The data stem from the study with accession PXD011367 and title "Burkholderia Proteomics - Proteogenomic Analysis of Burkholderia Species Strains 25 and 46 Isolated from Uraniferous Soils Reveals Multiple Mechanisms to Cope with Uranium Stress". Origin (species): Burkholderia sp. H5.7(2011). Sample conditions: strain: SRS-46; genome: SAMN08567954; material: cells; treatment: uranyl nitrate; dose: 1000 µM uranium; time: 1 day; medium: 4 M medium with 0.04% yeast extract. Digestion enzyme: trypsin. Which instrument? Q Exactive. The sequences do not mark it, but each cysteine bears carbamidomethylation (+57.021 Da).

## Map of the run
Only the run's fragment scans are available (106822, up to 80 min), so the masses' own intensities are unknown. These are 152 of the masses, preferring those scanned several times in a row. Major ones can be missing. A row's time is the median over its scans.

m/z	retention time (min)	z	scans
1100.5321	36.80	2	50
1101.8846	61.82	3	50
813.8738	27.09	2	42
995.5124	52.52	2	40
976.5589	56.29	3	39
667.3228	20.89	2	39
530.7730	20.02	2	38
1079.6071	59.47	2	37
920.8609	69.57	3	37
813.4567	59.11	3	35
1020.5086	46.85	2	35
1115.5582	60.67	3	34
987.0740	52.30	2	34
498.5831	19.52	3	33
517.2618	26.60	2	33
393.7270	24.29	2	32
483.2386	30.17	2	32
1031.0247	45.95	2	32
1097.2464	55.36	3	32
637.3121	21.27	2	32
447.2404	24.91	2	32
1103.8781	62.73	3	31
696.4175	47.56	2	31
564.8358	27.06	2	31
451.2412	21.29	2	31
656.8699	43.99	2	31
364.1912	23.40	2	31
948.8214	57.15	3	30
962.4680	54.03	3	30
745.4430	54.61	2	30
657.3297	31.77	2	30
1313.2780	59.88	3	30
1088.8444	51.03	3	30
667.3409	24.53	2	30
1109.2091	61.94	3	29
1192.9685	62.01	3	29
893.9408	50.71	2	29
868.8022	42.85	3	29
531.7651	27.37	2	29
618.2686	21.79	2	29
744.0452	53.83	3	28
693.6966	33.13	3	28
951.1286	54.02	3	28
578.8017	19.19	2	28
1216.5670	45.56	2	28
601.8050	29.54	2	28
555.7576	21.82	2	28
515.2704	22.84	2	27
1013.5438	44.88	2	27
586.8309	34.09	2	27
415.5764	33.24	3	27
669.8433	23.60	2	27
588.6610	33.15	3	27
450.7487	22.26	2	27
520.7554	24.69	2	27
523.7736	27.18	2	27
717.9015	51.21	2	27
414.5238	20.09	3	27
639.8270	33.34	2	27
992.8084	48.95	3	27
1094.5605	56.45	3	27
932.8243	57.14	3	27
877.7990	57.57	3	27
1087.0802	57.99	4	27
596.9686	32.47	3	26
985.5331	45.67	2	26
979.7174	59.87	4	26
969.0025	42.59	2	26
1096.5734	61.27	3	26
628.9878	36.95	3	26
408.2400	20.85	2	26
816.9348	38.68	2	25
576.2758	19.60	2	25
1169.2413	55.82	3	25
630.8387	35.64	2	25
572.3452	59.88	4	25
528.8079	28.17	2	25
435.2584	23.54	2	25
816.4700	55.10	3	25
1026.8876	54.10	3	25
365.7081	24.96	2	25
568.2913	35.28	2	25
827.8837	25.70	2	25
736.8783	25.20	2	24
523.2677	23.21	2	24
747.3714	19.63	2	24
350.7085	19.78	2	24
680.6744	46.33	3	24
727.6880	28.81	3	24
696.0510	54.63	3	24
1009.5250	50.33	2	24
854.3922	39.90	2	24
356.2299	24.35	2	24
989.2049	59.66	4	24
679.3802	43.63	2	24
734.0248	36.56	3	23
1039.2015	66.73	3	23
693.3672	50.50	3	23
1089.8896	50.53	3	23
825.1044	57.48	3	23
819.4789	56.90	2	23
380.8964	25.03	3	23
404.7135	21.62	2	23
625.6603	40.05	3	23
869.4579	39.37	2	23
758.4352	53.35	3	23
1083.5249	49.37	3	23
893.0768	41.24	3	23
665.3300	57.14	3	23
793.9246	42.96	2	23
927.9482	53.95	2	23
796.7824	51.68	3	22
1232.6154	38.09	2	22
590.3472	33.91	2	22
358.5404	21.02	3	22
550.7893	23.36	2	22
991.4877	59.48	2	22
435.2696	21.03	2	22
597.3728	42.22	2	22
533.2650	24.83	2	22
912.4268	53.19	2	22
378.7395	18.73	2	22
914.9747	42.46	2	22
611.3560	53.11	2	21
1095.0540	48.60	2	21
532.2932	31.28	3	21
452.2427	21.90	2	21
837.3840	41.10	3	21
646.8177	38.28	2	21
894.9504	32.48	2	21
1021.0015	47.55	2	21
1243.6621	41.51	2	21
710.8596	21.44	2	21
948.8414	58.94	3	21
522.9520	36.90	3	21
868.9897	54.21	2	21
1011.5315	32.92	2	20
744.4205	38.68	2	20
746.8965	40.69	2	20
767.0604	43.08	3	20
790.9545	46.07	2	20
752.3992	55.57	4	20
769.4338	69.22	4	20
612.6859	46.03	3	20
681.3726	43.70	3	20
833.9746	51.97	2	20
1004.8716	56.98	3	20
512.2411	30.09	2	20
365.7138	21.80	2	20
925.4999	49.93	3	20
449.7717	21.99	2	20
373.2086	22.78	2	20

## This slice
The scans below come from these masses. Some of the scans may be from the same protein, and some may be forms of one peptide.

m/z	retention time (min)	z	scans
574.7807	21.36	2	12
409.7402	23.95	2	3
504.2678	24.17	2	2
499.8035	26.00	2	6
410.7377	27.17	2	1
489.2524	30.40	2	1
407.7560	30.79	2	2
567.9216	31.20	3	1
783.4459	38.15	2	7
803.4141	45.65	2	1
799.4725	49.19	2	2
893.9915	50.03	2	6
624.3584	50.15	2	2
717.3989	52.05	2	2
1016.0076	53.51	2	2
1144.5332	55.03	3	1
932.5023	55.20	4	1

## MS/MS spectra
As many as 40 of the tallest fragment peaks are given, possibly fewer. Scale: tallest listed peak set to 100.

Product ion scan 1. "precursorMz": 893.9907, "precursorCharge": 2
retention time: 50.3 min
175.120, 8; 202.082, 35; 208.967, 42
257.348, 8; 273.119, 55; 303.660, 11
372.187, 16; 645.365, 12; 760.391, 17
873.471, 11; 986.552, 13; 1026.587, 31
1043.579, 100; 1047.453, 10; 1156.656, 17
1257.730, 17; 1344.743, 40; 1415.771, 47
Leading candidate: NSAVASTIGLLDLSAQAR
Confidence: firm, 99%
Fragment matches:
| m/z | ion |
|---|---|
| 175.120 | y1 |
| 645.365 | y6 |
| 760.391 | y7 |
| 873.471 | y8 |
| 986.552 | y9 |
| 1043.579 | y10 |
| 1156.656 | y11 |
| 1344.743 | y13 |
| 1415.771 | y14 |
| 202.082 | b2 |
| 273.119 | b3 |
| 372.187 | b4 |

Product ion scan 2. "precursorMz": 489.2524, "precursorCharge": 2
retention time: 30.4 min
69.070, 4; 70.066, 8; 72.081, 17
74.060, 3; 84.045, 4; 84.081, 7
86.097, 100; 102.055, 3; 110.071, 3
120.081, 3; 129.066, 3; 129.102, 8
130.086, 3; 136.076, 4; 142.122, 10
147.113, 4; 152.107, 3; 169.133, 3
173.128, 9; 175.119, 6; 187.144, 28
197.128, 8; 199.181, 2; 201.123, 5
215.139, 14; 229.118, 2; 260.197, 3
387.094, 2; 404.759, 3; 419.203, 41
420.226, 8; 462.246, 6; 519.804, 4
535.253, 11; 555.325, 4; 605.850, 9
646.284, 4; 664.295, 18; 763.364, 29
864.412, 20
Leading candidate: ITVEDCLK
Confidence: firm, 99%
Fragment matches:
| m/z | ion |
|---|---|
| 147.113 | y1 |
| 260.197 | y2 |
| 420.226 | y3 |
| 535.253 | y4 |
| 664.295 | y5 |
| 763.364 | y6 |
| 864.412 | y7 |
| 215.139 | b2 |
| 129.102 | y1-H2O |
| 130.086 | y1-NH3 |
| 646.284 | y5-H2O |
| 197.128 | b2-H2O |
| 187.144 | a2 |
| 173.128 | int TV-CO |
| 201.123 | int TV |
| 229.118 | int VE |
| 72.081 | Imm-V |
| 74.060 | Imm-T |
| 84.045 | Imm-E-H2O |
| 84.081 | Imm-K-NH3 |
| 86.097 | Imm-L/I |
| 102.055 | Imm-E |

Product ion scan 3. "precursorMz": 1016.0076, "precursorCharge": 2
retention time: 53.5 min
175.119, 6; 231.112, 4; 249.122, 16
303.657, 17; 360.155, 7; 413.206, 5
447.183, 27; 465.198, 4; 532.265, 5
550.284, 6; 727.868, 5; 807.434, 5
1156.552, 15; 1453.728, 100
Leading candidate: FTESIPTVSFDSGLIFDR
Confidence: good, 90%
Fragment matches:
| m/z | ion |
|---|---|
| 175.119 | y1 |
| 807.434 | y7 |
| 1156.552 | y10 |
| 1453.728 | y13 |
| 249.122 | b2 |
| 465.198 | b4 |
| 231.112 | b2-H2O |
| 360.155 | b3-H2O |
| 447.183 | b4-H2O |

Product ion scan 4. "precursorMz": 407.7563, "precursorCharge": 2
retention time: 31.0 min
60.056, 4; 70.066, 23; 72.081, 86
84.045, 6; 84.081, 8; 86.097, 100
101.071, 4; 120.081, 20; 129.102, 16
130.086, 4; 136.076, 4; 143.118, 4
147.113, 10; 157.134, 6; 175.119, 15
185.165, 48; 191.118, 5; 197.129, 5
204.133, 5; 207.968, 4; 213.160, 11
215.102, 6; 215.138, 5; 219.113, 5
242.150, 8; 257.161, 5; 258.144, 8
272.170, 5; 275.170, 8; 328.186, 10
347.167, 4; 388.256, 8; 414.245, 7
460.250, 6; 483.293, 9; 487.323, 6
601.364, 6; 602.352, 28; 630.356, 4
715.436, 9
Leading candidate: VLDVLQK
Confidence: good, 95%
Fragment matches:
| m/z | ion |
|---|---|
| 147.113 | y1 |
| 275.170 | y2 |
| 388.256 | y3 |
| 487.323 | y4 |
| 602.352 | y5 |
| 715.436 | y6 |
| 213.160 | b2 |
| 328.186 | b3 |
| 129.102 | y1-H2O |
| 130.086 | y1-NH3 |
| 257.161 | y2-H2O |
| 258.144 | y2-NH3 |
| 185.165 | a2 |
| 215.102 | int DV |
| 242.150 | int LQ |
| 72.081 | Imm-V |
| 84.045 | Imm-Q-NH3 |
| 84.081 | Imm-K-NH3 |
| 86.097 | Imm-L/I |
| 101.071 | Imm-Q |

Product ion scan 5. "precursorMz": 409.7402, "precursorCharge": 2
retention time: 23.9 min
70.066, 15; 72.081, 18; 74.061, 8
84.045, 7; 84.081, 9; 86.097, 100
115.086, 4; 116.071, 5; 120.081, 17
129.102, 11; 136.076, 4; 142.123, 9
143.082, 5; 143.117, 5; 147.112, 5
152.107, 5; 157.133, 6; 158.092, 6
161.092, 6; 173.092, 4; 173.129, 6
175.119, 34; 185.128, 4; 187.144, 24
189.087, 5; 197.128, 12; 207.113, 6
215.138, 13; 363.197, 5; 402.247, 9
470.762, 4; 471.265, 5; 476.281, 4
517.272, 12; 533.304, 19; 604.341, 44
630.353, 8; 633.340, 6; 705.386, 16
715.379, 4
Leading candidate: ITAGLTSR
Confidence: tentative, 50%
Lower-ranked matches: LTAGLTSR - tentative, 50%
Leucine and isoleucine cannot be told apart here.
Fragment matches for the first candidate:
| m/z | ion |
|---|---|
| 175.119 | y1 |
| 363.197 | y3 |
| 476.281 | y4 |
| 533.304 | y5 |
| 604.341 | y6 |
| 705.386 | y7 |
| 215.138 | b2 |
| 158.092 | y1-NH3 |
| 197.128 | b2-H2O |
| 187.144 | a2 |
| 161.092 | int TS-CO |
| 173.092 | int TA |
| 189.087 | int TS |
| 74.061 | Imm-T |
| 86.097 | Imm-L/I |

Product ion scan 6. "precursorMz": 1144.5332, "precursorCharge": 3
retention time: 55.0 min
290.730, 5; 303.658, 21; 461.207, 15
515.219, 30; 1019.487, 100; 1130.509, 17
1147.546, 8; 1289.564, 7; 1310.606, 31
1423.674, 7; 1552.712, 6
Leading candidate: DQSNAPLFDTAESDFGLAEIYQPNTFVGNDR
Confidence: tentative, 60%
Lower-ranked matches: other - tentative, 40%
Fragment matches:
| m/z | ion |
|---|---|
| 461.207 | y4 |
| 1019.487 | y9 |
| 1147.546 | y10 |
| 1310.606 | y11 |
| 1423.674 | y12 |
| 1552.712 | y13 |
| 1289.564 | b12 |
| 1130.509 | y10-NH3 |

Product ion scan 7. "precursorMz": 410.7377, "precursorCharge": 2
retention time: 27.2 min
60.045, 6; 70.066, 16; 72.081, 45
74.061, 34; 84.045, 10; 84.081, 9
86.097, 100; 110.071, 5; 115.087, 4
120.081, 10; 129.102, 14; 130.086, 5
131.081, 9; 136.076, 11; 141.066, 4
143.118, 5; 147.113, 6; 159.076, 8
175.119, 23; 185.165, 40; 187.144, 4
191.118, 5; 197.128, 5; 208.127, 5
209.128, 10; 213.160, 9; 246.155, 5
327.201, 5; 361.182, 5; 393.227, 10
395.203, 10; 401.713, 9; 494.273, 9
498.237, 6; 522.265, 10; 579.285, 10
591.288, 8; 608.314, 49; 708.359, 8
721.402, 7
Leading candidate: VINVGYR
Confidence: fair, 80%
Lower-ranked matches: other - speculative, 20%
Fragment matches:
| m/z | ion |
|---|---|
| 175.119 | y1 |
| 395.203 | y3 |
| 494.273 | y4 |
| 608.314 | y5 |
| 721.402 | y6 |
| 213.160 | b2 |
| 327.201 | b3 |
| 591.288 | y5-NH3 |
| 185.165 | a2 |
| 72.081 | Imm-V |
| 86.097 | Imm-L/I |
| 136.076 | Imm-Y |

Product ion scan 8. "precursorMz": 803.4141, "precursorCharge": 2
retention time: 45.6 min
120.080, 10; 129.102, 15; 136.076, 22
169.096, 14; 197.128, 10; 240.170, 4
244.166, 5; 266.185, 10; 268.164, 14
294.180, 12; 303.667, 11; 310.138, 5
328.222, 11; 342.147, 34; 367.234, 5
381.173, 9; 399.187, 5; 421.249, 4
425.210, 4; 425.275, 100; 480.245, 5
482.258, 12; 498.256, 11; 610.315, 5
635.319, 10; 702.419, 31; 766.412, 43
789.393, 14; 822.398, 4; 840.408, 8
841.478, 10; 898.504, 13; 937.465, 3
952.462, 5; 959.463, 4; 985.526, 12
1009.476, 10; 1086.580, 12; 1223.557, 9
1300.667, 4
Leading candidate: ETPAVVDQPPM[Oxidation]PPVI
Confidence: good, 90%
Fragment matches:
| m/z | ion |
|---|---|
| 328.222 | y3 |
| 425.275 | y4 |
| 766.412 | y7 |
| 399.187 | b4 |
| 498.256 | b5 |
| 840.408 | b8 |
| 937.465 | b9 |
| 702.419 | y7-CH4SO |
| 310.138 | b3-H2O |
| 381.173 | b4-H2O |
| 480.245 | b5-H2O |
| 822.398 | b8-H2O |
| 268.164 | int PAV |
| 294.180 | int PPV |
| 342.147 | int PPM[Oxidation] |
| 367.234 | int PAVV |
| 482.258 | int PAVVD |
| 610.315 | int PAVVDQ |
| 635.319 | int PPM[Oxidation]PPV |

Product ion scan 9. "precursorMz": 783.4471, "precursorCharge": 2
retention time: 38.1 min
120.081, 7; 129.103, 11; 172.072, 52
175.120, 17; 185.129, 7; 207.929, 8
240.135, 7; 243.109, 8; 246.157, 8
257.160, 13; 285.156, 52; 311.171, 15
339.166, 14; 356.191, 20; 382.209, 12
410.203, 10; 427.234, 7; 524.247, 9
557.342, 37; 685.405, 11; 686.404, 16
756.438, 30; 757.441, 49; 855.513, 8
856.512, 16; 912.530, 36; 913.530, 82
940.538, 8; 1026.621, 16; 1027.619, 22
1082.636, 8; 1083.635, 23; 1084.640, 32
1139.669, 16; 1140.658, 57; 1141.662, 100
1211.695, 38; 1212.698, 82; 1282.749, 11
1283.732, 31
Leading candidate: GNLAAGGLGVAQPLTAR
Confidence: firm, 99%
Fragment matches:
| m/z | ion |
|---|---|
| 175.120 | y1 |
| 246.157 | y2 |
| 557.342 | y5 |
| 685.405 | y6 |
| 756.438 | y7 |
| 855.513 | y8 |
| 912.530 | y9 |
| 1082.636 | y11 |
| 1139.669 | y12 |
| 172.072 | b2 |
| 285.156 | b3 |
| 356.191 | b4 |
| 427.234 | b5 |
| 339.166 | b4-NH3 |
| 410.203 | b5-NH3 |
| 524.247 | b7-NH3 |
| 257.160 | a3 |

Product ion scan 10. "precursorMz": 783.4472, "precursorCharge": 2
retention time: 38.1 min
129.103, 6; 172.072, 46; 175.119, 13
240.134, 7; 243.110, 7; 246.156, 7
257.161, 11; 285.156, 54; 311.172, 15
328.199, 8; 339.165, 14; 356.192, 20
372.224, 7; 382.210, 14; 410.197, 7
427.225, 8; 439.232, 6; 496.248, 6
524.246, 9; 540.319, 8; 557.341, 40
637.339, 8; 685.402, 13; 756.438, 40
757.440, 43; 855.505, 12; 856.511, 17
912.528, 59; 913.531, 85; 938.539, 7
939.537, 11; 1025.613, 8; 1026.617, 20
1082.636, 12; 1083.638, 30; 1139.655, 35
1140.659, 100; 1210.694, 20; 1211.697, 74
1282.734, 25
The same precursor as scan 9 and at about the same time. The peaks in common include scan 9's y2, y5, y6, y7, y8, y9, y11 and y12.
Leading candidate: GNLAAGGLGVAQPLTAR
Confidence: firm, 99%
Fragment matches:
| m/z | ion |
|---|---|
| 175.119 | y1 |
| 246.156 | y2 |
| 557.341 | y5 |
| 685.402 | y6 |
| 756.438 | y7 |
| 855.505 | y8 |
| 912.528 | y9 |
| 1025.613 | y10 |
| 1082.636 | y11 |
| 1139.655 | y12 |
| 1210.694 | y13 |
| 172.072 | b2 |
| 285.156 | b3 |
| 356.192 | b4 |
| 540.319 | y5-NH3 |
| 339.165 | b4-NH3 |
| 524.246 | b7-NH3 |
| 257.161 | a3 |
| 328.199 | a4 |

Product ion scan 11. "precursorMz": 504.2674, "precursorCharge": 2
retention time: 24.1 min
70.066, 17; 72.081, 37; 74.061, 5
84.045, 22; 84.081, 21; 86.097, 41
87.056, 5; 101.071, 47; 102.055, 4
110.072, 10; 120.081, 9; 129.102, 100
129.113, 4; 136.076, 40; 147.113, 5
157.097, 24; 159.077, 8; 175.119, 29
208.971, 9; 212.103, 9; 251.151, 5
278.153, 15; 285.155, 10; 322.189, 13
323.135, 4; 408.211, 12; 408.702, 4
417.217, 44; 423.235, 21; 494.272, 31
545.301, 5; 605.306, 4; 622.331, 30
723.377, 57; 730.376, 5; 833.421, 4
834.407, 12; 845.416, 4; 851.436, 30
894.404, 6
Leading candidate: GVQTQATFR
Confidence: firm, 99%
Fragment matches:
| m/z | ion |
|---|---|
| 175.119 | y1 |
| 322.189 | y2 |
| 423.235 | y3 |
| 494.272 | y4 |
| 622.331 | y5 |
| 723.377 | y6 |
| 851.436 | y7 |
| 157.097 | b2 |
| 285.155 | b3 |
| 833.421 | b8 |
| 605.306 | y5-NH3 |
| 834.407 | y7-NH3 |
| 417.217 | y7-H2O²⁺ |
| 129.102 | a2 |
| 72.081 | Imm-V |
| 74.061 | Imm-T |
| 84.045 | Imm-Q-NH3 |
| 101.071 | Imm-Q |
| 120.081 | Imm-F |
| 129.113 | Imm-R |

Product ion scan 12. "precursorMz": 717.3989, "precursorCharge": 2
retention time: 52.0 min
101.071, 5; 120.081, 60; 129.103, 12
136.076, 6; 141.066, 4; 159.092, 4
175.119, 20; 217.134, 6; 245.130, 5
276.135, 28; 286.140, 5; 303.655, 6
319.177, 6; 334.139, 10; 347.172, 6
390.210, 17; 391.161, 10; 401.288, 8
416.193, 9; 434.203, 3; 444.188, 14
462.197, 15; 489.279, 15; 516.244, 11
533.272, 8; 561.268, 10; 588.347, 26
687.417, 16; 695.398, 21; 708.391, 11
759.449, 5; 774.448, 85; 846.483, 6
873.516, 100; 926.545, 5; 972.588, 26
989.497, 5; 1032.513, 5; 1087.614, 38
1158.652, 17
Leading candidate: AGFADVVSVVVGSAR
Confidence: good, 90%
Fragment matches:
| m/z | ion |
|---|---|
| 175.119 | y1 |
| 390.210 | y4 |
| 489.279 | y5 |
| 588.347 | y6 |
| 687.417 | y7 |
| 774.448 | y8 |
| 873.516 | y9 |
| 972.588 | y10 |
| 1087.614 | y11 |
| 1158.652 | y12 |
| 276.135 | b3 |
| 347.172 | b4 |
| 462.197 | b5 |
| 561.268 | b6 |
| 444.188 | b5-H2O |
| 101.071 | a2 |
| 319.177 | a4 |
| 434.203 | a5 |
| 533.272 | a6 |
| 708.391 | prec-H2O²⁺ |
| 286.140 | int ADV |
| 334.139 | int FAD |
| 391.161 | int GFAD |
| 120.081 | Imm-F |

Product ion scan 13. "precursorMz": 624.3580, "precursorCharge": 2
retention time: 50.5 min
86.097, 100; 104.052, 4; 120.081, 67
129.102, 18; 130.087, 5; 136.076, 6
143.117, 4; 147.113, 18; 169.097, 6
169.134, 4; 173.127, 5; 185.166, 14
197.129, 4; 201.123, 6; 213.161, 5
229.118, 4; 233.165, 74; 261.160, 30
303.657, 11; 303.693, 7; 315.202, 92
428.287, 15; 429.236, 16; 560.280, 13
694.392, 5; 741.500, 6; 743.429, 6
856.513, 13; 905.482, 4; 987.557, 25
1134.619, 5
Leading candidate: LFMDSLLIPAK
Confidence: firm, 99%
Fragment matches:
| m/z | ion |
|---|---|
| 147.113 | y1 |
| 315.202 | y3 |
| 428.287 | y4 |
| 856.513 | y8 |
| 987.557 | y9 |
| 1134.619 | y10 |
| 261.160 | b2 |
| 129.102 | y1-H2O |
| 130.087 | y1-NH3 |
| 201.123 | y2-NH3 |
| 233.165 | a2 |
| 169.097 | int PA |
| 429.236 | int DSLL |
| 86.097 | Imm-L/I |
| 104.052 | Imm-M |
| 120.081 | Imm-F |

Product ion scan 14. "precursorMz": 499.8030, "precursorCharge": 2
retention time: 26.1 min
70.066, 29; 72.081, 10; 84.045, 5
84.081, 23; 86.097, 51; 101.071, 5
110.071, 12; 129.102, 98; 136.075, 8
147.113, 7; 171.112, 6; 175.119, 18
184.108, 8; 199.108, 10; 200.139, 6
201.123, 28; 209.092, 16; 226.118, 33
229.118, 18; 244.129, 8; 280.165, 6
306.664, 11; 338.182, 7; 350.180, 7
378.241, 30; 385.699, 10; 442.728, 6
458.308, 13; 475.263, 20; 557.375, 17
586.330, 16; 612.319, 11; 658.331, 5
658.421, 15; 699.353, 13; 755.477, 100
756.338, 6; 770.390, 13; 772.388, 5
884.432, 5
Leading candidate: DKPTVVALR
Confidence: firm, 99%
Fragment matches:
| m/z | ion |
|---|---|
| 175.119 | y1 |
| 458.308 | y4 |
| 557.375 | y5 |
| 658.421 | y6 |
| 755.477 | y7 |
| 378.241 | y7²⁺ |
| 244.129 | b2 |
| 226.118 | b2-H2O |
| 171.112 | int VA |
| 199.108 | int PT |
| 201.123 | int TV |
| 70.066 | Imm-P |
| 72.081 | Imm-V |
| 84.081 | Imm-K-NH3 |
| 86.097 | Imm-L/I |

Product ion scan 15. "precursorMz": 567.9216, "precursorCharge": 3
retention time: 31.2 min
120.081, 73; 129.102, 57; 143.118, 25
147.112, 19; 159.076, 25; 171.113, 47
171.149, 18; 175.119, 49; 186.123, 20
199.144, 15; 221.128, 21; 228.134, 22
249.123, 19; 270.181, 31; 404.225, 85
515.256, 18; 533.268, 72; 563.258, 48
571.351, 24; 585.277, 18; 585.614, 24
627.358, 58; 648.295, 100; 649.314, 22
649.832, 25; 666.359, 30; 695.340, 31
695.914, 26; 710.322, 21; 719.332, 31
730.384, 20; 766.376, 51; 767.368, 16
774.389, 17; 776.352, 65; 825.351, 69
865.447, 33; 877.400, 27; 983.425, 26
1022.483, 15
Leading candidate: GSRFDFDTGADEGTAR
Confidence: firm, 99%
Fragment matches:
| m/z | ion |
|---|---|
| 175.119 | y1 |
| 404.225 | y4 |
| 533.268 | y5 |
| 648.295 | y6 |
| 719.332 | y7 |
| 776.352 | y8 |
| 877.400 | y9 |
| 563.258 | b5 |
| 710.322 | b6 |
| 825.351 | b7 |
| 983.425 | b9 |
| 515.256 | y5-H2O |
| 159.076 | int TG |
| 120.081 | Imm-F |

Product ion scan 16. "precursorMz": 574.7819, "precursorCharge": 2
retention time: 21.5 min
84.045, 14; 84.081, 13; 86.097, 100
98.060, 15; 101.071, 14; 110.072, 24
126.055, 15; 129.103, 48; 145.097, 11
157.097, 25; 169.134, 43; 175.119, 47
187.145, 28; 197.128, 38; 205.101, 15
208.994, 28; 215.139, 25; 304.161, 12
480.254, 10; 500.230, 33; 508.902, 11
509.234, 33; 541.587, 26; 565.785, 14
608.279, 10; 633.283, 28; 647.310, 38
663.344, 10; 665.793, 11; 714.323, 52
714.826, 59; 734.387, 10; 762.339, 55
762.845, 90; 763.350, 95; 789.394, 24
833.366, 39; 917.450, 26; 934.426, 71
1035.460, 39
Leading candidate: ITTADATQGDR
Confidence: firm, 99%
Fragment matches:
| m/z | ion |
|---|---|
| 175.119 | y1 |
| 647.310 | y6 |
| 762.339 | y7 |
| 833.366 | y8 |
| 934.426 | y9 |
| 1035.460 | y10 |
| 215.139 | b2 |
| 509.234 | y10-H2O²⁺ |
| 197.128 | b2-H2O |
| 187.145 | a2 |
| 565.785 | prec-H2O²⁺ |
| 84.045 | Imm-Q-NH3 |
| 86.097 | Imm-L/I |
| 101.071 | Imm-Q |

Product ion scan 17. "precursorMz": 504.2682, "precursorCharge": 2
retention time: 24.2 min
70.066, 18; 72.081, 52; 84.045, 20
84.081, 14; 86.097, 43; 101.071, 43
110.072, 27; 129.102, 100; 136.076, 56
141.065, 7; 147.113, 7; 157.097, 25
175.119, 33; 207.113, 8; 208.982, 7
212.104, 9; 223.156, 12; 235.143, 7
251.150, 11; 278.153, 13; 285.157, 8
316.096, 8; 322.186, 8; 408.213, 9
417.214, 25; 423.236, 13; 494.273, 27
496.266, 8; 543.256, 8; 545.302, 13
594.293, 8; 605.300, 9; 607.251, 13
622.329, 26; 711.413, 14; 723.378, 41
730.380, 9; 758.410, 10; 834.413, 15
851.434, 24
Same precursor as scan 11 and at about the same time. Recurring here: that scan's b3, y1, y2, y3, y4, y5, y6 and y7.
Leading candidate: GVQTQATFR
Confidence: firm, 99%
Fragment matches:
| m/z | ion |
|---|---|
| 175.119 | y1 |
| 322.186 | y2 |
| 423.236 | y3 |
| 494.273 | y4 |
| 622.329 | y5 |
| 723.378 | y6 |
| 851.434 | y7 |
| 157.097 | b2 |
| 285.157 | b3 |
| 605.300 | y5-NH3 |
| 834.413 | y7-NH3 |
| 417.214 | y7-H2O²⁺ |
| 129.102 | a2 |
| 72.081 | Imm-V |
| 84.045 | Imm-Q-NH3 |
| 101.071 | Imm-Q |

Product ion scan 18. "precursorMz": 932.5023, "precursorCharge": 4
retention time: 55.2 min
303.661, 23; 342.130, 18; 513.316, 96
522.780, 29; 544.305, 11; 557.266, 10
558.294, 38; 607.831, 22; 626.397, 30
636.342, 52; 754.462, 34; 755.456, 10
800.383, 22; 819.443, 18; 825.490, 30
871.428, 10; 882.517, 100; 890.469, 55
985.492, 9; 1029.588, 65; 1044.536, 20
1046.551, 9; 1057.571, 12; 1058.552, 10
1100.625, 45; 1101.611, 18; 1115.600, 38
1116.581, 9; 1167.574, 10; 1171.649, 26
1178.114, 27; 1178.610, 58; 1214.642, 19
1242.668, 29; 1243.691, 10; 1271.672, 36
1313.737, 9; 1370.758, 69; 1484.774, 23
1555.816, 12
Leading candidate: TLHPAALDTPGAVSVPDAPFTLAGNAAAAFGAQLPAVAR
Confidence: good, 90%
Fragment matches:
| m/z | ion |
|---|---|
| 513.316 | y5 |
| 626.397 | y6 |
| 754.462 | y7 |
| 825.490 | y8 |
| 882.517 | y9 |
| 1029.588 | y10 |
| 1100.625 | y11 |
| 1171.649 | y12 |
| 1313.737 | y14 |
| 1484.774 | y16 |
| 1555.816 | y17 |
| 819.443 | b8 |

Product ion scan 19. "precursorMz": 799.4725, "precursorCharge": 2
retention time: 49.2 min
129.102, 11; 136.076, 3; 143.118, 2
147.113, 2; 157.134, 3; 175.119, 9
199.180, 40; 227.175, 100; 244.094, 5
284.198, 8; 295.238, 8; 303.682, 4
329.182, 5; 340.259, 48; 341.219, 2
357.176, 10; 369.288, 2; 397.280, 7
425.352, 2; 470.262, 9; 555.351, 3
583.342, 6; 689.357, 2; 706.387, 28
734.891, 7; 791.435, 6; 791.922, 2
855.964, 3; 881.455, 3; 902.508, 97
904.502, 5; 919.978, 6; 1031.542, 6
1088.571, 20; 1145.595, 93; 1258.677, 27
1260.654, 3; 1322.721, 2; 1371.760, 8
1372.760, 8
Leading candidate: ILLIGGEPVPYSLAR
Confidence: firm, 99%
Fragment matches:
| m/z | ion |
|---|---|
| 175.119 | y1 |
| 706.387 | y6 |
| 902.508 | y8 |
| 1031.542 | y9 |
| 1088.571 | y10 |
| 1145.595 | y11 |
| 1258.677 | y12 |
| 1371.760 | y13 |
| 227.175 | b2 |
| 340.259 | b3 |
| 689.357 | y6-NH3 |
| 199.180 | a2 |
| 244.094 | int GGE |
| 284.198 | int LIG |
| 341.219 | int LIGG |
| 357.176 | int IGGE |
| 397.280 | int LLIG |
| 136.076 | Imm-Y |
| 1372.760 | y13+i |

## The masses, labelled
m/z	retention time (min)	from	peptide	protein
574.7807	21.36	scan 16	ITTADATQGDR	lptD
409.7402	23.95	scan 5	ITAGLTSR (I or L uncertain)	lptD
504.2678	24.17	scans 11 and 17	GVQTQATFR	a variant or close relative of lptD
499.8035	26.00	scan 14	DKPTVVALR	rpoZ
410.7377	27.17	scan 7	VINVGYR (uncertain)	lptD, if the peptide is right
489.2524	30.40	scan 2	ITVEDCLK	rpoZ
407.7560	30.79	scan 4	VLDVLQK	Putrescine-binding periplasmic protein (A0ABD4E8L0)
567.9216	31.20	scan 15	GSRFDFDTGADEGTAR	lptD
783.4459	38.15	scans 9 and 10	GNLAAGGLGVAQPLTAR	gshB
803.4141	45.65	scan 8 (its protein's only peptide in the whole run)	ETPAVVDQPPM[Oxidation]PPVI	Lipopolysaccharide assembly protein A domain-containing protein (A0AAW3N369) (rests on one peptide)
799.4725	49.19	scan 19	ILLIGGEPVPYSLAR	gshB
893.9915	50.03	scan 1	NSAVASTIGLLDLSAQAR	Amino acid ABC transporter permease (A0A1B4PP87)
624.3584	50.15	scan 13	LFMDSLLIPAK	Putrescine-binding periplasmic protein (A0ABD4E8L0)
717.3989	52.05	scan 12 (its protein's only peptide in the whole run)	AGFADVVSVVVGSAR	Methyltransferase (A0A102M1B0) (rests on one peptide)
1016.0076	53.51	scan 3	FTESIPTVSFDSGLIFDR	lptD
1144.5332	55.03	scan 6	DQSNAPLFDTAESDFGLAEIYQPNTFVGNDR (uncertain)	lptD, if the peptide is right
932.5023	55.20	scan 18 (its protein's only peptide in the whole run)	TLHPAALDTPGAVSVPDAPFTLAGNAAAAFGAQLPAVAR	tRNA threonylcarbamoyladenosine biosynthesis protein TsaB (A0A103RR99) (rests on one peptide)

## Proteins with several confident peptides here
- Scans 2 and 14: 2 peptides of DNA-directed RNA polymerase subunit omega (rpoZ, A0A081VC68, Burkholderia cepacia). These scans cover residues 4-11 and 42-50 of its 67 residues.
- Scans 3, 5, 11, 15, 16 and 17: 5 peptides of LPS-assembly protein LptD (lptD, A0AA88Z7X8, Burkholderia cepacia) or of its close relatives. Scans 6 and 7 may belong here too.
- Scans 4 and 13: 2 peptides of Putrescine-binding periplasmic protein (WJ68_02395, A0ABD4E8L0, Burkholderia ubonensis). These scans cover residues 189-195 and 248-258 of its 350 residues.
- Scans 9, 10 and 19: 2 peptides of Glutathione synthetase (gshB, A0A104AWR4, Burkholderia cepacia). These scans cover residues 215-229 and 238-254 of its 318 residues.